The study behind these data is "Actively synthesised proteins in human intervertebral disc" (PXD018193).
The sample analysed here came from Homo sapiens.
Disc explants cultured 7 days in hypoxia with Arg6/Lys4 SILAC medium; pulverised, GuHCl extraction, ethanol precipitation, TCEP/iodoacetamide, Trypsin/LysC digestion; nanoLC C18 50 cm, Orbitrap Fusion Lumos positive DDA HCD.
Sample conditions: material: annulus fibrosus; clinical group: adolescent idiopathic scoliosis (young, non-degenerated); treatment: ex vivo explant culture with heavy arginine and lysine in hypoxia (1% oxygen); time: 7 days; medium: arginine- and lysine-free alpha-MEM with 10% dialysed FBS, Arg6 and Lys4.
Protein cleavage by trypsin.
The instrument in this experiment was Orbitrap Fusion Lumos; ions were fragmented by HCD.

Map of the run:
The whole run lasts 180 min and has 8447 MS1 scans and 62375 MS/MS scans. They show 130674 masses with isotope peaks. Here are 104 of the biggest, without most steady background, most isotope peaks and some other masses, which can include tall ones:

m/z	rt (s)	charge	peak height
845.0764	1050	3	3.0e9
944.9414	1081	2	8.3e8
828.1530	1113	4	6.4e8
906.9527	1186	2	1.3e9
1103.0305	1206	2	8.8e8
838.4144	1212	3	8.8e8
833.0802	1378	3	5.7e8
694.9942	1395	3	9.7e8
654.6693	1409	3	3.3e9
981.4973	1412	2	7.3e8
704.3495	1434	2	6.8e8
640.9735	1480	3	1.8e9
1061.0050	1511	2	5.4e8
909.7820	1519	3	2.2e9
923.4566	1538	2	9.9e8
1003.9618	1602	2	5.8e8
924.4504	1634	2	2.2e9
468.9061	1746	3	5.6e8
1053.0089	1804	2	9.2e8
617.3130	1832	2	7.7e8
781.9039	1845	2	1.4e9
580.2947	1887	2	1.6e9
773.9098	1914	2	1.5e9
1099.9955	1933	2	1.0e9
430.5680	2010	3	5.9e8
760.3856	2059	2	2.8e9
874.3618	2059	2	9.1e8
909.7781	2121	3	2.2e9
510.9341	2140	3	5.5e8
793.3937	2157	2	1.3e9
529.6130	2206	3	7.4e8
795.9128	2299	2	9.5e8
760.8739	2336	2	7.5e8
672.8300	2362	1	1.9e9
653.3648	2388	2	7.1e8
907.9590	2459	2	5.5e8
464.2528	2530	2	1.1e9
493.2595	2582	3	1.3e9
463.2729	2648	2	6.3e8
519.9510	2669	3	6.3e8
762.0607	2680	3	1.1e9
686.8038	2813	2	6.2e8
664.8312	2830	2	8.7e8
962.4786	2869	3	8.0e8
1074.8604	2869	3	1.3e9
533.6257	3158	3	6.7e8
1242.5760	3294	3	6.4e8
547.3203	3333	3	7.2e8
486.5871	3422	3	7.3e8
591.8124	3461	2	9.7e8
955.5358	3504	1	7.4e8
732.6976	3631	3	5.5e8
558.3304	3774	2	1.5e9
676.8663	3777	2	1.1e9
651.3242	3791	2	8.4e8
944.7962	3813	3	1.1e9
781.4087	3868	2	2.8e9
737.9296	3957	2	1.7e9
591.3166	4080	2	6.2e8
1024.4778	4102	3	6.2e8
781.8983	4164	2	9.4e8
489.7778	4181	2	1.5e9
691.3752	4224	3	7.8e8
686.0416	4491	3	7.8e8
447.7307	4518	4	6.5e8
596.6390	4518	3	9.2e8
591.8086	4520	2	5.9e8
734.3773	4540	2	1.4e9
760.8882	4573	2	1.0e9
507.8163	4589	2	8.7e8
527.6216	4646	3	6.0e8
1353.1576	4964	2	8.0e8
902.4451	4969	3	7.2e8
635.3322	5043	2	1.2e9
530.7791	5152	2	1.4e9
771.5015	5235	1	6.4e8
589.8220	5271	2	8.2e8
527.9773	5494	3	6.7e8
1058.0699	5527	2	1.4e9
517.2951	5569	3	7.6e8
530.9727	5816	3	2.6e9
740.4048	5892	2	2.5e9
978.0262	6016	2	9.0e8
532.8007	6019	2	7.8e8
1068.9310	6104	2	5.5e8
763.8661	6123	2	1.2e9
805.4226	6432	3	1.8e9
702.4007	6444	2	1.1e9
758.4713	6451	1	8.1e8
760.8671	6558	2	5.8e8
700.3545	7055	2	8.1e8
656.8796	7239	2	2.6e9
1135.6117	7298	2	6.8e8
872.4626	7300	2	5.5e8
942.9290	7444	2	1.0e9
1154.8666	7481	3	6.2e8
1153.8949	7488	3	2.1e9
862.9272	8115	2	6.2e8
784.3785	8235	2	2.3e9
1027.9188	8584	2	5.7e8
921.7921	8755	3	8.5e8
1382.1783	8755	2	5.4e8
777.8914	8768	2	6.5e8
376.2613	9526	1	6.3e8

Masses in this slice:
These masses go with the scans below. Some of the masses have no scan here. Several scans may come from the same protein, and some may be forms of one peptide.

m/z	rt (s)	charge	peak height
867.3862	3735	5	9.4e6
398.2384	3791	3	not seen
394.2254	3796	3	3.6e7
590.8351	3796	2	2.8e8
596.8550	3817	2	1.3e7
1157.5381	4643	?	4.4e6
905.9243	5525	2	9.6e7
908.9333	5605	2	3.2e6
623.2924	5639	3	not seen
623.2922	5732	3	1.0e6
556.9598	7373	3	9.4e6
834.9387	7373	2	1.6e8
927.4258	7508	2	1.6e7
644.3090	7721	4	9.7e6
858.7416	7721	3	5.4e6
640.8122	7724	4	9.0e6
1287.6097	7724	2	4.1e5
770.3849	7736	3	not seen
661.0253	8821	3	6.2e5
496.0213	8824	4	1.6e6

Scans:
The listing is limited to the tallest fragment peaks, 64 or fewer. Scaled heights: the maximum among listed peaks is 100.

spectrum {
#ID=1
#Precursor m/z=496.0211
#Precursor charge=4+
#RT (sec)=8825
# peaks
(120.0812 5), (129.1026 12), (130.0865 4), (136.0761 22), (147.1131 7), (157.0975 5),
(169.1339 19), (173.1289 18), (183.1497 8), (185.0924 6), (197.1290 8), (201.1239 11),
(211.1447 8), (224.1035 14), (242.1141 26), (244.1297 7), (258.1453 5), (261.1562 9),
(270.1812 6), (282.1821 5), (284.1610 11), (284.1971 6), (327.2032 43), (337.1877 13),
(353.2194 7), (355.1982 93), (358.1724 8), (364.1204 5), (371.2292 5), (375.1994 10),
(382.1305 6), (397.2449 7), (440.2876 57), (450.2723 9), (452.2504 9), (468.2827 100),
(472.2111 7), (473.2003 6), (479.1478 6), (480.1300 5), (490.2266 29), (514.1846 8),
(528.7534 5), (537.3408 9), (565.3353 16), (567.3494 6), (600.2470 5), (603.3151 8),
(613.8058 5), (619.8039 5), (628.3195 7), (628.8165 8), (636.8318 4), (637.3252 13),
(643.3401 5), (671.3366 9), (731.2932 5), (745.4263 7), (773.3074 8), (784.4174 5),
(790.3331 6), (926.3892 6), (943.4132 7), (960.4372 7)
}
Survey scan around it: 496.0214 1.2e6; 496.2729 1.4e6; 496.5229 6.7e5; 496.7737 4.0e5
Candidate: LPSGLPVSLLTLYLDNNK plus an aluminium ion in place of three protons (+23.958 Da), site not determined
ID confidence: good, 90%
Other candidates: nothing close
Source protein: Lumican (LUM, P51884)
Peaks accounted for:
129.1026  y1-H2O+
130.0865  y1-NH3+
136.0761  immonium Y
147.1131  y1+
157.0975  PS-CO internal
169.1339  PV-CO internal
173.1289  SL-CO internal
183.1497  a2+
185.0924  PS internal
197.1290  PV internal
201.1239  SL internal
211.1447  b2+
224.1035  PSG-H2O internal
242.1141  PSG internal
244.1297  y2-NH3+
258.1453  SGL internal
261.1562  y2+
270.1812  a3+
284.1610  PVS internal
327.2032  a4+
337.1877  b4-H2O+
355.1982  b4+
358.1724  y3-NH3+
375.1994  y3+
397.2449  LPVS internal
440.2876  a5+
450.2723  b5-H2O+
452.2504  PSGLP internal
468.2827  b5+
514.1846  y4+
537.3408  a6+
565.3353  b6+
773.3074  y6-NH3+
790.3331  y6+

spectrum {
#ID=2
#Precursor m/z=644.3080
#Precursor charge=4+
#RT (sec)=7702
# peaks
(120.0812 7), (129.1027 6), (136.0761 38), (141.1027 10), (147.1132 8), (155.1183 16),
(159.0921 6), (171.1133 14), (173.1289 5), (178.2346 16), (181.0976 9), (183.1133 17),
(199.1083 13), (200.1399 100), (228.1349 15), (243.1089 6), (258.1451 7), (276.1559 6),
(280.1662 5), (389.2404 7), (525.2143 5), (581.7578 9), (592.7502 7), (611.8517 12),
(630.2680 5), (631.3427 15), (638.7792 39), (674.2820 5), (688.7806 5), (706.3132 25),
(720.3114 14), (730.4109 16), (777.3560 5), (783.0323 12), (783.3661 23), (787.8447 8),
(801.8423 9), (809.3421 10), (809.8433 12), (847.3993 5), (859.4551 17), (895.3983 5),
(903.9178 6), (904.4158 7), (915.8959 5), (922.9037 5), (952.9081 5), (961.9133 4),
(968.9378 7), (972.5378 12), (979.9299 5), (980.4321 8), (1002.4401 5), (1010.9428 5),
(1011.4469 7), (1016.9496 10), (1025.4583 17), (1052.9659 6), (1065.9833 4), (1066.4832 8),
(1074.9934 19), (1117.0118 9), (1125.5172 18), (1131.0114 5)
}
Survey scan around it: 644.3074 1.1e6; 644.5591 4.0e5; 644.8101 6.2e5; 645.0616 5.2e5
Candidate: NIPTVNENLENYYLEVNQLEK and a calcium ion in place of two protons (+37.947 Da), position not fixed by the fragments
ID confidence: good, 90%
Other candidates: nothing close
Source protein: Lumican (LUM, P51884)
Peaks accounted for:
129.1027  y1-H2O+
136.0761  immonium Y
147.1132  y1+
171.1133  PT-CO internal
181.0976  PT-H2O internal
199.1083  PT internal
200.1399  a2+
228.1349  b2+
243.1089  NQ internal
258.1451  y2-H2O+
276.1559  y2+
389.2404  y3+
631.3427  y5+
730.4109  y6+
859.4551  y7+
895.3983  y14-NH3++
903.9178  y14++
904.4158  y14++ isotope
972.5378  y8+
1016.9496  y16-NH3++
1025.4583  y16++
1065.9833  y17-H2O++
1066.4832  y17-NH3++
1074.9934  y17++
1117.0118  y18-NH3++
1125.5172  y18++

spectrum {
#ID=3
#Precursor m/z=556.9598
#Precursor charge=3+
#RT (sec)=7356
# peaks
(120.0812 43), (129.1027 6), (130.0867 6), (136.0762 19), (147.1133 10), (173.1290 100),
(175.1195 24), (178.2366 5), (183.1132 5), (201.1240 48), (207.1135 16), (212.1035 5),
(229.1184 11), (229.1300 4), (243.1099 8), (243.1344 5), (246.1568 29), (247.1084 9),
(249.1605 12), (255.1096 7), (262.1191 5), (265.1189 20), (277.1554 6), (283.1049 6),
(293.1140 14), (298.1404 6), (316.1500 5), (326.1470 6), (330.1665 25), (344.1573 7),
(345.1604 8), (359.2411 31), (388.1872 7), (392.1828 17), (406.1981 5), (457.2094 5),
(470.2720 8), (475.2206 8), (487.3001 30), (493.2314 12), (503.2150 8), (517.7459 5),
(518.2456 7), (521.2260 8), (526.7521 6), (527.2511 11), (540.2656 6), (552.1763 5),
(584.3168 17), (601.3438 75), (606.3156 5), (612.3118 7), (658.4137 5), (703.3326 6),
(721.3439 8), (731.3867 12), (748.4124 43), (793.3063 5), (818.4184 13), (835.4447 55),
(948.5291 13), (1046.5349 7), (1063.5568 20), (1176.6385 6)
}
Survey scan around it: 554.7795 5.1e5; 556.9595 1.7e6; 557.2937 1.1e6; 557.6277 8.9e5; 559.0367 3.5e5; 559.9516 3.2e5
Candidate: SLEYLDLSFNQIAR
ID confidence: firm, 99%
Other candidates: nothing close
Source protein: Lumican (LUM, P51884)
Peaks accounted for:
120.0812  immonium F
136.0762  immonium Y
173.1290  a2+
175.1195  y1+
183.1132  b2-H2O+
201.1240  b2+
229.1184  LD internal
229.1300  y2-NH3+
243.1099  NQ internal
243.1344  LE internal
246.1568  y2+
249.1605  YL-CO internal
262.1191  FN internal
265.1189  EY-CO internal
277.1554  YL internal
293.1140  EY internal
298.1404  DLS-H2O internal
316.1500  DLS internal
330.1665  b3+
359.2411  y3+
388.1872  LEY-H2O internal
392.1828  YLD internal
406.1981  LEY internal
470.2720  y4-NH3+
475.2206  b4-H2O+
487.3001  y4+
493.2314  b4+
521.2260  EYLD internal
584.3168  y5-NH3+
601.3438  y5+
606.3156  b5+
703.3326  b6-H2O+
721.3439  b6+
731.3867  y6-NH3+
748.4124  y6+
818.4184  y7-NH3+
835.4447  y7+
948.5291  y8+
1046.5349  y9-NH3+
1063.5568  y9+
1176.6385  y10+

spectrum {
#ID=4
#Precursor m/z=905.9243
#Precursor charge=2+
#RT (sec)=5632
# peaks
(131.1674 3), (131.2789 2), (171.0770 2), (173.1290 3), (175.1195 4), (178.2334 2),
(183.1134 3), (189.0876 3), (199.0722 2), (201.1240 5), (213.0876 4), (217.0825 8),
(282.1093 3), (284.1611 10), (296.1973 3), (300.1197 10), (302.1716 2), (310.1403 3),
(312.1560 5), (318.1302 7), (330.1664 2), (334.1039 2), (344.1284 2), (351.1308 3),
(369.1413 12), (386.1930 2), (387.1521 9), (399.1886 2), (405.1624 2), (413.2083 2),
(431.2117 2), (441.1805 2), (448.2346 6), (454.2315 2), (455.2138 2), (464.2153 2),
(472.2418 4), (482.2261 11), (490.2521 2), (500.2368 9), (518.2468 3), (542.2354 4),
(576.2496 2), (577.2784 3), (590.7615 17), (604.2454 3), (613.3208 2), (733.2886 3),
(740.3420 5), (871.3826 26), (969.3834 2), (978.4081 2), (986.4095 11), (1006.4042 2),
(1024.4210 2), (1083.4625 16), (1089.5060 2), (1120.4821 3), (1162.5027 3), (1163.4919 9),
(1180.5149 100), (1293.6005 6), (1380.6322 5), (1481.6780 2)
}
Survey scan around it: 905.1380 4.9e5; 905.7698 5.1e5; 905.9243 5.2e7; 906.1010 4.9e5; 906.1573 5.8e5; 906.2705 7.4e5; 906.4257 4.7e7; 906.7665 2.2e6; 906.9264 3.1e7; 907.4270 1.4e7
Candidate: ISETSLPPDMYEC(cam)LR
ID confidence: firm, 99%
Other candidates: nothing close
Source protein: Lumican (LUM, P51884)
Peaks accounted for:
171.0770  TS-H2O internal
173.1290  a2+
175.1195  y1+
183.1134  b2-H2O+
189.0876  TS internal
199.0722  SE-H2O internal
201.1240  b2+
213.0876  PD internal
217.0825  SE internal
300.1197  SET-H2O internal
302.1716  a3+
310.1403  PPD internal
312.1560  b3-H2O+
318.1302  SET internal
330.1664  b3+
344.1284  PDM internal
405.1624  SETS internal
413.2083  b4-H2O+
431.2117  b4+
441.1805  PPDM internal
448.2346  y3+
490.2521  a5+
500.2368  b5-H2O+
518.2468  b5+
542.2354  y8++
577.2784  y4+
590.7615  y9++
604.2454  PPDMY internal
613.3208  b6-H2O+
733.2886  PPDMYE internal
740.3420  y5+
871.3826  y6+
969.3834  y7-NH3+
986.4095  y7+
1083.4625  y8+
1162.5027  y9-H2O+
1163.4919  y9-NH3+
1180.5149  y9+
1293.6005  y10+
1380.6322  y11+
1481.6780  y12+

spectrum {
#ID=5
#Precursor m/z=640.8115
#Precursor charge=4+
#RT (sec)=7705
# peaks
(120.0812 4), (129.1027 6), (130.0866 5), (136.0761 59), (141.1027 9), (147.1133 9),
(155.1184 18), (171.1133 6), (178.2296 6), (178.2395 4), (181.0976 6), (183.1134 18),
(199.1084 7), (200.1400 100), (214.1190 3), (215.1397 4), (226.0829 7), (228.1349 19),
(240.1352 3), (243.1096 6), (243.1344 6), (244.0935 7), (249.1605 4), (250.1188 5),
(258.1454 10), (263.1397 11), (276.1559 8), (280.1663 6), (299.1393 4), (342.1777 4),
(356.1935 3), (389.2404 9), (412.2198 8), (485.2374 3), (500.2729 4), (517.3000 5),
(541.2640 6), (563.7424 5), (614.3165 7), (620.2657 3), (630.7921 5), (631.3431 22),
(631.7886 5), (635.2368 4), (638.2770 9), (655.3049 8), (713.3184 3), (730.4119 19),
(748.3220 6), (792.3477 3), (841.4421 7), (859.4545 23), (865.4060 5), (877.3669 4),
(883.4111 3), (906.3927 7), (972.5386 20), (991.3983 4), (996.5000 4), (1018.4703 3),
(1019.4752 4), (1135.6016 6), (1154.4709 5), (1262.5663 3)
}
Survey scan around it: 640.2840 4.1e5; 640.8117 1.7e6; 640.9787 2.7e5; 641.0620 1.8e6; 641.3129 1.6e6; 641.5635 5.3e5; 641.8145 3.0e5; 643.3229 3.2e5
Compared with scan 2, this peptide measures about 13.99 Da lighter. The peaks in common include scan 2's b2+, y1+, y2+, y3+, y5+, y6+, y7+ and y8+. Moved by the same mass, divided by the ion's charge: that scan's y16++ to 1018.4703.
Candidate: NIPTVNENLENYYLEVNQLEK plus an aluminium ion in place of three protons (+23.958 Da), site not determined
ID confidence: good, 90%
Other candidates: nothing close
Source protein: Lumican (LUM, P51884)
Peaks accounted for:
129.1027  y1-H2O+
130.0866  y1-NH3+
136.0761  immonium Y
147.1133  y1+
171.1133  PT-CO internal
181.0976  PT-H2O internal
199.1084  PT internal
200.1400  a2+
214.1190  VN internal
215.1397  LE-CO internal
226.0829  EN-H2O internal
228.1349  b2+
243.1096  NQ internal
243.1344  LE internal
244.0935  EN internal
258.1454  y2-H2O+
276.1559  y2+
342.1777  VNQ internal
356.1935  NQL internal
389.2404  y3+
412.2198  PTVN internal
485.2374  NQLE internal
500.2729  y4-NH3+
517.3000  y4+
614.3165  y5-NH3+
631.3431  y5+
730.4119  y6+
792.3477  b7+
841.4421  y7-H2O+
859.4545  y7+
906.3927  b8+
972.5386  y8+
1018.4703  y16++
1019.4752  b9+
1135.6016  y9+
1262.5663  b11+

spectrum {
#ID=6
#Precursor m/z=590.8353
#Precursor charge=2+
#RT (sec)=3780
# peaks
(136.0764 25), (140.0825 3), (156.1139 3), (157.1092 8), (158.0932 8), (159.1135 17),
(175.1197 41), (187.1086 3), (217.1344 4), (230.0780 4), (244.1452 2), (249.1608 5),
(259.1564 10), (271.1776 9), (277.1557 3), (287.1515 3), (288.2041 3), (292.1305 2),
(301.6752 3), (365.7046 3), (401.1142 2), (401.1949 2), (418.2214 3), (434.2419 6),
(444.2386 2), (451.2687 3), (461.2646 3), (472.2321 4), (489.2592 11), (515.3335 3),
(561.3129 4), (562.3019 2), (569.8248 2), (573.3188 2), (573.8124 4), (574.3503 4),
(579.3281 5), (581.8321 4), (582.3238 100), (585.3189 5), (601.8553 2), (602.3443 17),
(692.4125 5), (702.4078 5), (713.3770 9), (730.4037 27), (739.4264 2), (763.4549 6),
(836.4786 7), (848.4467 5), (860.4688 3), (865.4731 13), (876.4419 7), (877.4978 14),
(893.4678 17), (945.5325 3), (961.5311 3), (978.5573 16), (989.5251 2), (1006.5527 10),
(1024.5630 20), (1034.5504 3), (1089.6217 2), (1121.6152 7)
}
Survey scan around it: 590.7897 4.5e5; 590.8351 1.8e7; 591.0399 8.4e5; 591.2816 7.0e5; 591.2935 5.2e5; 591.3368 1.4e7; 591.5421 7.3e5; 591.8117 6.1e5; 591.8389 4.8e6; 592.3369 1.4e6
Candidate: RFNALQYLR
ID confidence: firm, 99%
Other candidates: nothing close
Source protein: Lumican (LUM, P51884)
Peaks accounted for:
136.0764  immonium Y
157.1092  y1-H2O+
158.0932  y1-NH3+
175.1197  y1+
249.1608  YL-CO internal
271.1776  y2-NH3+
277.1557  YL internal
287.1515  b2-NH3+
288.2041  y2+
292.1305  QY internal
301.6752  b5++
365.7046  b6++
401.1949  b3-NH3+
418.2214  b3+
434.2419  y3-NH3+
451.2687  y3+
461.2646  a4+
472.2321  b4-NH3+
489.2592  b4+
562.3019  y4-NH3+
574.3503  a5+
579.3281  y4+
581.8321  parent-H2O++
582.3238  parent-NH3++
585.3189  b5-NH3+
602.3443  b5+
692.4125  y5+
702.4078  a6+
713.3770  b6-NH3+
730.4037  b6+
763.4549  y6+
860.4688  y7-NH3+
865.4731  a7+
876.4419  b7-NH3+
877.4978  y7+
893.4678  b7+
978.5573  a8+
989.5251  b8-NH3+
1006.5527  b8+
1024.5630  y8+

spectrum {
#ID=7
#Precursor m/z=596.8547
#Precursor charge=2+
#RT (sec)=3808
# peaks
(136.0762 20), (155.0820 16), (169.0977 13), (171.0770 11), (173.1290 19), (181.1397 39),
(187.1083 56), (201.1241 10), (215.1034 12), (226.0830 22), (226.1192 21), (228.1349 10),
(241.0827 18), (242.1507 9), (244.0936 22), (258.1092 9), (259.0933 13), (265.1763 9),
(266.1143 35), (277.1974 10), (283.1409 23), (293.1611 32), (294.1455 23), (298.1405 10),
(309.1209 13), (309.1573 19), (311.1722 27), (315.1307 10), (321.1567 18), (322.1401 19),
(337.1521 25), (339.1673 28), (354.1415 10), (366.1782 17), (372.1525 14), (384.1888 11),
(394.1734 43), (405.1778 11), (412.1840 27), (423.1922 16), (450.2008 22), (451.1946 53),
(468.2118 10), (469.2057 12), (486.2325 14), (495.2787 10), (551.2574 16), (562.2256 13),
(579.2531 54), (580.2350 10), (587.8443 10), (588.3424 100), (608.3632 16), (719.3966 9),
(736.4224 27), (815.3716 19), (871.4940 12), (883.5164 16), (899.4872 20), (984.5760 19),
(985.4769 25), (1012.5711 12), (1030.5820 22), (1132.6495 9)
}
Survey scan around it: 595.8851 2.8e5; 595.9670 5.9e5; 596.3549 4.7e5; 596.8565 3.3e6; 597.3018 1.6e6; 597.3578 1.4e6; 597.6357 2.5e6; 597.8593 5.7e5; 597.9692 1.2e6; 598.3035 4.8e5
Candidate: R(+6)FNALQYLR(+6)
ID confidence: firm, 99%
Other candidates: nothing close
Source protein: Lumican (LUM, P51884)
Peaks accounted for:
136.0762  immonium Y
181.1397  y1+
277.1974  y2-NH3+
495.2787  b4+
587.8443  parent-H2O++
588.3424  parent-NH3++
608.3632  b5+
719.3966  b6-NH3+
736.4224  b6+
871.4940  a7+
883.5164  y7+
899.4872  b7+
984.5760  a8+
1012.5711  b8+
1030.5820  y8+

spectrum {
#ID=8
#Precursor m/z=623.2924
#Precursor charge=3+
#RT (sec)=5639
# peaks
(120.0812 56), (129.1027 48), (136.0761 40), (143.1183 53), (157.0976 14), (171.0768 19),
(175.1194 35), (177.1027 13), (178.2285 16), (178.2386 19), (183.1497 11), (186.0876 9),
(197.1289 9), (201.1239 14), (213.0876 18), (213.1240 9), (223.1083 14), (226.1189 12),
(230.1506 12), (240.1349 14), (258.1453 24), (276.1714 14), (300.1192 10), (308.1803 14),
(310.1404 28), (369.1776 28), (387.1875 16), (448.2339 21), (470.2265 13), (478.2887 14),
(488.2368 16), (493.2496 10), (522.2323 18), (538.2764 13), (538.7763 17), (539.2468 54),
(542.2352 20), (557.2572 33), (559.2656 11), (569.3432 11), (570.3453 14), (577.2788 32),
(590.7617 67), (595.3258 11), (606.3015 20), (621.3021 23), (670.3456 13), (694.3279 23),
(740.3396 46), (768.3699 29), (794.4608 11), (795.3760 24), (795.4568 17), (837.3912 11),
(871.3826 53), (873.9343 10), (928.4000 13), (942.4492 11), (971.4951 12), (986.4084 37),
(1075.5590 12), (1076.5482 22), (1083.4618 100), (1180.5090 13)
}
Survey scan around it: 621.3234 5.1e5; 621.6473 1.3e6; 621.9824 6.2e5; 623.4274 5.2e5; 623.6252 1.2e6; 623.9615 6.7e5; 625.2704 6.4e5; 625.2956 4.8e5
Relative to scan 4, this peptide measures about 57.02 Da heavier. Recurring here: that scan's y4+, y5+, y6+, y7+, y8+, y8++, y9+ and y9++. Moved by the same mass: scan 4's b2+ to 258.1453, b3+ to 387.1875, b4+ to 488.2368.
Candidate: (cam)-ISETSLPPDMYEC(cam)LR
ID confidence: fair, 70%
Other candidates: nothing close
Source protein: Lumican (LUM, P51884), if the peptide is right
Peaks accounted for:
136.0761  immonium Y
143.1183  a1+
175.1194  y1+
201.1239  SL internal
213.0876  PD internal
230.1506  a2+
240.1349  b2-H2O+
258.1453  b2+
310.1404  PPD internal
369.1776  b3-H2O+
387.1875  b3+
448.2339  y3+
470.2265  b4-H2O+
488.2368  b4+
542.2352  y8++
557.2572  b5-H2O+
559.2656  y4-H2O+
577.2788  y4+
590.7617  y9++
670.3456  b6-H2O+
740.3396  y5+
871.3826  y6+
986.4084  y7+
1083.4618  y8+
1180.5090  y9+

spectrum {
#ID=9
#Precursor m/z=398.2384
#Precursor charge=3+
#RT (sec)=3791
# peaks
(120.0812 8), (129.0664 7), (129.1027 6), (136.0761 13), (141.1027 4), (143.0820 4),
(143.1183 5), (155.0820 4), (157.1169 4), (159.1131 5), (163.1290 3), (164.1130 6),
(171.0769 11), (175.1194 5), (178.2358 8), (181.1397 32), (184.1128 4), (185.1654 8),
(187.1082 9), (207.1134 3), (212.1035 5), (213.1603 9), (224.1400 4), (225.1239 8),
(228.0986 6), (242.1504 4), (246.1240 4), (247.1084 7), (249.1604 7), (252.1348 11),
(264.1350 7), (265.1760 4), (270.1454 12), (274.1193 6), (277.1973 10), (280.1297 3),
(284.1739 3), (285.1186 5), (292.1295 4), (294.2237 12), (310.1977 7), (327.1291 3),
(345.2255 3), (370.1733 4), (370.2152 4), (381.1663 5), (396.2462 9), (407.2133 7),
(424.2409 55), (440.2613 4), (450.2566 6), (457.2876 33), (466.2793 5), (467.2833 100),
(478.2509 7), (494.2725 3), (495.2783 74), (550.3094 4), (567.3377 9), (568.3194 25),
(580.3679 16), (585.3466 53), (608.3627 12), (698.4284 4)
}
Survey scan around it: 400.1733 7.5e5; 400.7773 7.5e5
Same neutral mass as scan 7, at another charge and at about the same time. Recurring here: scan 7's b4+, b5+ and y1+.
Candidate: R(+6)FNALQYLR(+6)
ID confidence: firm, 99%
Other candidates: nothing close
Source protein: Lumican (LUM, P51884)
Peaks accounted for:
120.0812  immonium F
136.0761  immonium Y
163.1290  y1-H2O+
164.1130  y1-NH3+
181.1397  y1+
242.1504  LQ internal
264.1350  QY-CO internal
277.1973  y2-NH3+
292.1295  QY internal
294.2237  y2+
310.1977  b2+
396.2462  a3+
407.2133  b3-NH3+
424.2409  b3+
440.2613  y3-NH3+
457.2876  y3+
467.2833  a4+
478.2509  b4-NH3+
495.2783  b4+
567.3377  y4-H2O+
568.3194  y4-NH3+
580.3679  a5+
585.3466  y4+
608.3627  b5+
698.4284  y5+

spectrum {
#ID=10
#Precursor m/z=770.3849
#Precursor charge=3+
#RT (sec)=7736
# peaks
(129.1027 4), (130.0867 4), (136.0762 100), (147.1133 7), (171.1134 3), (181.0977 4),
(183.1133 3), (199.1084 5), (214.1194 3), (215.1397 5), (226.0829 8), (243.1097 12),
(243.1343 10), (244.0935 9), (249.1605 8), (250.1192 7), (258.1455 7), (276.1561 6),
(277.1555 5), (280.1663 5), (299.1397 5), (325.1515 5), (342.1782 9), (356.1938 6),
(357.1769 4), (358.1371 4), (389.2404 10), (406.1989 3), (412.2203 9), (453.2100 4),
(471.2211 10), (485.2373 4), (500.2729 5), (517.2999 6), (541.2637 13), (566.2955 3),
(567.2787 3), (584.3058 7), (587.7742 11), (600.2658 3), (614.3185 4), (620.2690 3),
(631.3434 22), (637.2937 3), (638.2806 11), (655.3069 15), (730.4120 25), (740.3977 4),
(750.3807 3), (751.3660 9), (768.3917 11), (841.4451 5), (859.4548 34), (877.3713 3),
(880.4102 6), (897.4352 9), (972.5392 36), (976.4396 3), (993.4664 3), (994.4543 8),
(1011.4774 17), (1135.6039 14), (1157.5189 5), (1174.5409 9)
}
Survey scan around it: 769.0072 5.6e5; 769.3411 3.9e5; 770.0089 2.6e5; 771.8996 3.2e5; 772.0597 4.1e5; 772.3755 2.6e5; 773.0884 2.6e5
Compared with scan 5, the neutral mass is about 251.08 Da lighter. The peaks in common include scan 5's y2+, y3+, y4+, y5+, y6+, y7+, y8+ and y9+. Shifted by that mass: that scan's b7+ to 541.2637 (b5+ here), b8+ to 655.3069 (b6+ here), b9+ to 768.3917 (b7+ here), b11+ to 1011.4774 (b9+ here).
Candidate: PTVNENLENYYLEVNQLEK
ID confidence: firm, 99%
Other candidates: nothing close
Source protein: Lumican (LUM, P51884)
Peaks accounted for:
129.1027  y1-H2O+
130.0867  y1-NH3+
136.0762  immonium Y
147.1133  y1+
171.1134  a2+
181.0977  b2-H2O+
199.1084  b2+
214.1194  VN internal
215.1397  LE-CO internal
226.0829  NE-H2O internal
243.1097  NQ internal
243.1343  LE internal
244.0935  NE internal
249.1605  YL-CO internal
258.1455  y2-H2O+
276.1561  y2+
277.1555  YL internal
280.1663  b3-H2O+
342.1782  VNQ internal
356.1938  NQL internal
357.1769  ENL internal
358.1371  NEN internal
389.2404  y3+
406.1989  YLE internal
412.2203  b4+
471.2211  NENL internal
485.2373  NQLE internal
500.2729  y4-NH3+
517.2999  y4+
541.2637  b5+
614.3185  y5-NH3+
631.3434  y5+
637.2937  b6-H2O+
638.2806  b6-NH3+
655.3069  b6+
730.4120  y6+
740.3977  a7+
750.3807  b7-H2O+
751.3660  b7-NH3+
768.3917  b7+
841.4451  y7-H2O+
859.4548  y7+
880.4102  b8-NH3+
897.4352  b8+
972.5392  y8+
993.4664  b9-H2O+
994.4543  b9-NH3+
1011.4774  b9+
1135.6039  y9+
1157.5189  b10-NH3+
1174.5409  b10+

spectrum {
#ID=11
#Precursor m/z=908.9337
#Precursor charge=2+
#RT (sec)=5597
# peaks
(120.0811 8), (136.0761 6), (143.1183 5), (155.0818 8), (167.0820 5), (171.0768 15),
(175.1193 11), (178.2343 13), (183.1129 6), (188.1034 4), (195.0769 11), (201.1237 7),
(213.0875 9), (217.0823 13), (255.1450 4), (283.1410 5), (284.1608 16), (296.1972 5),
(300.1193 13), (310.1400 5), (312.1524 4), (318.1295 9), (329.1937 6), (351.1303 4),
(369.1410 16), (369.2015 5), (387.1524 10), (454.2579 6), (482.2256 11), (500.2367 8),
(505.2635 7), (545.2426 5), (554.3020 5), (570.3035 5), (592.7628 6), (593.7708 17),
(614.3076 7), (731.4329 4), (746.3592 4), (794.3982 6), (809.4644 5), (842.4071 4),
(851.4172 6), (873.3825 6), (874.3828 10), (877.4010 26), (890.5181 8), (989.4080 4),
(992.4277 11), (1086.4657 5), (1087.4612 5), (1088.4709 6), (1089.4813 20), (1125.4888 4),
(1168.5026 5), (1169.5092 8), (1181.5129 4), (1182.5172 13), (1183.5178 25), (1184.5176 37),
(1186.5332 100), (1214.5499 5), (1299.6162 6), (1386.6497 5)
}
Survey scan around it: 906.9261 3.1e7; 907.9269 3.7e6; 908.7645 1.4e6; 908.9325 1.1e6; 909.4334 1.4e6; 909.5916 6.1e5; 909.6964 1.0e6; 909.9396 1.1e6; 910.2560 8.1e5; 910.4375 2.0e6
Relative to scan 4, this peptide measures about 6.02 Da heavier. Recurring here: scan 4's b2+. Moved by the same mass: scan 4's y3+ to 454.2579, y5+ to 746.3592, y6+ to 877.4010, y7+ to 992.4277, y8+ to 1089.4813.
Candidate: ISETSLPPDMYEC(cam)LR(+6)
ID confidence: firm, 99%
Other candidates: nothing close
Source protein: Lumican (LUM, P51884)
Peaks accounted for:
136.0761  immonium Y
183.1129  b2-H2O+
201.1237  b2+
300.1193  SET-H2O internal
310.1400  PPD internal
312.1524  b3-H2O+
318.1295  SET internal
454.2579  y3+
500.2367  b5-H2O+
545.2426  y8++
593.7708  y9++
746.3592  y5+
877.4010  y6+
992.4277  y7+
1089.4813  y8+
1169.5092  y9-NH3+
1186.5332  y9+
1299.6162  y10+
1386.6497  y11+

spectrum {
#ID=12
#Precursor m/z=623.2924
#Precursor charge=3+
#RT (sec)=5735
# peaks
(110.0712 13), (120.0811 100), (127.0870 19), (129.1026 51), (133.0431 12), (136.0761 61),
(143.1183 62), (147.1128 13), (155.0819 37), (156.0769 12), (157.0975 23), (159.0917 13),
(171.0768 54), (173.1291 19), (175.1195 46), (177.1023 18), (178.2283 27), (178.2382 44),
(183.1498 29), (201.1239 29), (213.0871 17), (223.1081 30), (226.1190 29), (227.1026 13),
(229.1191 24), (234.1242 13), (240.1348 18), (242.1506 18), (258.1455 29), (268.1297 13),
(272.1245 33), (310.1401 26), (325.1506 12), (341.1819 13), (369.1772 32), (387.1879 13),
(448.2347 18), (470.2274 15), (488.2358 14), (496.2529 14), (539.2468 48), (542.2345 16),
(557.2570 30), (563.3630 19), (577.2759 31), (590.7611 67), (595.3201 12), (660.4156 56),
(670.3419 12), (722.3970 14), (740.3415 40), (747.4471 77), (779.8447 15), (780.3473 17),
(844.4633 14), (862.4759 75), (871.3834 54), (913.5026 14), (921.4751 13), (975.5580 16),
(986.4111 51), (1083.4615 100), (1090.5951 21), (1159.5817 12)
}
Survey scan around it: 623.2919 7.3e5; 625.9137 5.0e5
Against scan 4, this peptide measures about 57.02 Da heavier. Shared peaks include that scan's y3+, y4+, y5+, y6+, y7+, y8+, y8++ and y9++. Moved by the same mass: scan 4's b2+ to 258.1455, b3+ to 387.1879, b4+ to 488.2358.
Candidate: (cam)-ISETSLPPDMYEC(cam)LR
ID confidence: fair, 70%
Other candidates: nothing close
Source protein: Lumican (LUM, P51884), if the peptide is right
Peaks accounted for:
133.0431  immonium C(cam)
136.0761  immonium Y
143.1183  a1+
175.1195  y1+
240.1348  b2-H2O+
258.1455  b2+
310.1401  PPD internal
369.1772  b3-H2O+
387.1879  b3+
448.2347  y3+
470.2274  b4-H2O+
488.2358  b4+
542.2345  y8++
557.2570  b5-H2O+
577.2759  y4+
590.7611  y9++
670.3419  b6-H2O+
740.3415  y5+
871.3834  y6+
986.4111  y7+
1083.4615  y8+

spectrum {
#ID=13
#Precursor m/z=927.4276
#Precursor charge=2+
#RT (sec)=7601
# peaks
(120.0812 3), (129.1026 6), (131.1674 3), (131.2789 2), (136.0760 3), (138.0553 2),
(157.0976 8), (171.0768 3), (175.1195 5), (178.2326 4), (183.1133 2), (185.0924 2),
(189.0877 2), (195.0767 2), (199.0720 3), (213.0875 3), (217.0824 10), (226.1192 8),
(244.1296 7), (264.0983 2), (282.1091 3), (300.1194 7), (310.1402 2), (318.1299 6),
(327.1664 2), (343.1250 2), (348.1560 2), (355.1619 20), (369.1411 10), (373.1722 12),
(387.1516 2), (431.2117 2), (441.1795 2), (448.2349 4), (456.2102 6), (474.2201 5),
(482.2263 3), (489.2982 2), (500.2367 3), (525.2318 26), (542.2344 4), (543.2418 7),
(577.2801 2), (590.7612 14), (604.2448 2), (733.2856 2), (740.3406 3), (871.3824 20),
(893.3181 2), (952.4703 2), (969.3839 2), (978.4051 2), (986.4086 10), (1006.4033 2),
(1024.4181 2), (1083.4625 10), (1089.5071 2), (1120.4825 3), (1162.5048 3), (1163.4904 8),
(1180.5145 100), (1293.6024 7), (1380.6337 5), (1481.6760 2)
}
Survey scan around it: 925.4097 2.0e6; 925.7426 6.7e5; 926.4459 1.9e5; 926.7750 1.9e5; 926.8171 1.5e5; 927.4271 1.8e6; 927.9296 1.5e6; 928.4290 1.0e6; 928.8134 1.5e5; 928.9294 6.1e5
Against scan 4, this peptide measures about 43.01 Da heavier. Recurring here: scan 4's y7+, y8+, y8++, y9+, y9++, y10+, y11+ and y12+. Moved by the same mass: that scan's b2+ to 244.1296, b3+ to 373.1722, b4+ to 474.2201.
Candidate: (carb)-ISETSLPPDMYEC(cam)LR
ID confidence: good, 90%
Other candidates: nothing close
Source protein: Lumican (LUM, P51884)
Peaks accounted for:
129.1026  a1+
136.0760  immonium Y
157.0976  b1+
171.0768  TS-H2O internal
175.1195  y1+
185.0924  PD-CO internal
189.0877  TS internal
199.0720  SE-H2O internal
213.0875  PD internal
217.0824  SE internal
226.1192  b2-H2O+
244.1296  b2+
300.1194  SET-H2O internal
310.1402  PPD internal
318.1299  SET internal
355.1619  b3-H2O+
373.1722  b3+
431.2117  y3-NH3+
441.1795  PPDM internal
448.2349  y3+
456.2102  b4-H2O+
474.2201  b4+
542.2344  y8++
543.2418  b5-H2O+
577.2801  y4+
590.7612  y9++
604.2448  PPDMY internal
733.2856  PPDMYE internal
740.3406  y5+
871.3824  y6+
969.3839  y7-NH3+
986.4086  y7+
1083.4625  y8+
1162.5048  y9-H2O+
1163.4904  y9-NH3+
1180.5145  y9+
1293.6024  y10+
1380.6337  y11+
1481.6760  y12+

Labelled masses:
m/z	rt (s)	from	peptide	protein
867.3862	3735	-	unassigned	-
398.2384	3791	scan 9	R(+6)FNALQYLR(+6)	LUM
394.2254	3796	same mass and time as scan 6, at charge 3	RFNALQYLR	LUM
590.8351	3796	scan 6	RFNALQYLR	LUM
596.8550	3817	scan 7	R(+6)FNALQYLR(+6)	LUM
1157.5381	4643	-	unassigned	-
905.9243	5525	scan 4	ISETSLPPDMYEC(cam)LR	LUM
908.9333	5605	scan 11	ISETSLPPDMYEC(cam)LR(+6)	LUM
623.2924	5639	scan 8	(cam)-ISETSLPPDMYEC(cam)LR (uncertain)	LUM, if the peptide is right
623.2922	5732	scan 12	(cam)-ISETSLPPDMYEC(cam)LR (uncertain)	LUM, if the peptide is right
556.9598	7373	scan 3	SLEYLDLSFNQIAR	LUM
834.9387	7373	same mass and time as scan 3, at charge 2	SLEYLDLSFNQIAR	LUM
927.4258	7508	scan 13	(carb)-ISETSLPPDMYEC(cam)LR	LUM
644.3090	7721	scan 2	NIPTVNENLENYYLEVNQLEK plus a calcium ion in place of two protons (+37.947 Da), site not determined	LUM
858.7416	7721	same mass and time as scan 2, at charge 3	NIPTVNENLENYYLEVNQLEK, carrying a calcium ion in place of two protons (+37.947 Da) at an undetermined site	LUM
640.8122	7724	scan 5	NIPTVNENLENYYLEVNQLEK with an aluminium ion in place of three protons (+23.958 Da) (unlocalised)	LUM
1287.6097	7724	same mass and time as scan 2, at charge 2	NIPTVNENLENYYLEVNQLEK, carrying a calcium ion in place of two protons (+37.947 Da) at an undetermined site	LUM
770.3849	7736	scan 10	PTVNENLENYYLEVNQLEK	LUM
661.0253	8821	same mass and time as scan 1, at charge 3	LPSGLPVSLLTLYLDNNK and an aluminium ion in place of three protons (+23.958 Da), position not fixed by the fragments	LUM
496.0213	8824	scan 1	LPSGLPVSLLTLYLDNNK plus an aluminium ion in place of three protons (+23.958 Da), site not determined	LUM

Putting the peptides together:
- Scans 1, 2, 3, 4, 5, 6, 7, 9, 10, 11 and 13: 6 peptides of Lumican (LUM, P51884). These scans cover residues 185-216, 227-235, 268-288 and 316-330 of its 338 residues. Scans 8 and 12 may belong here too.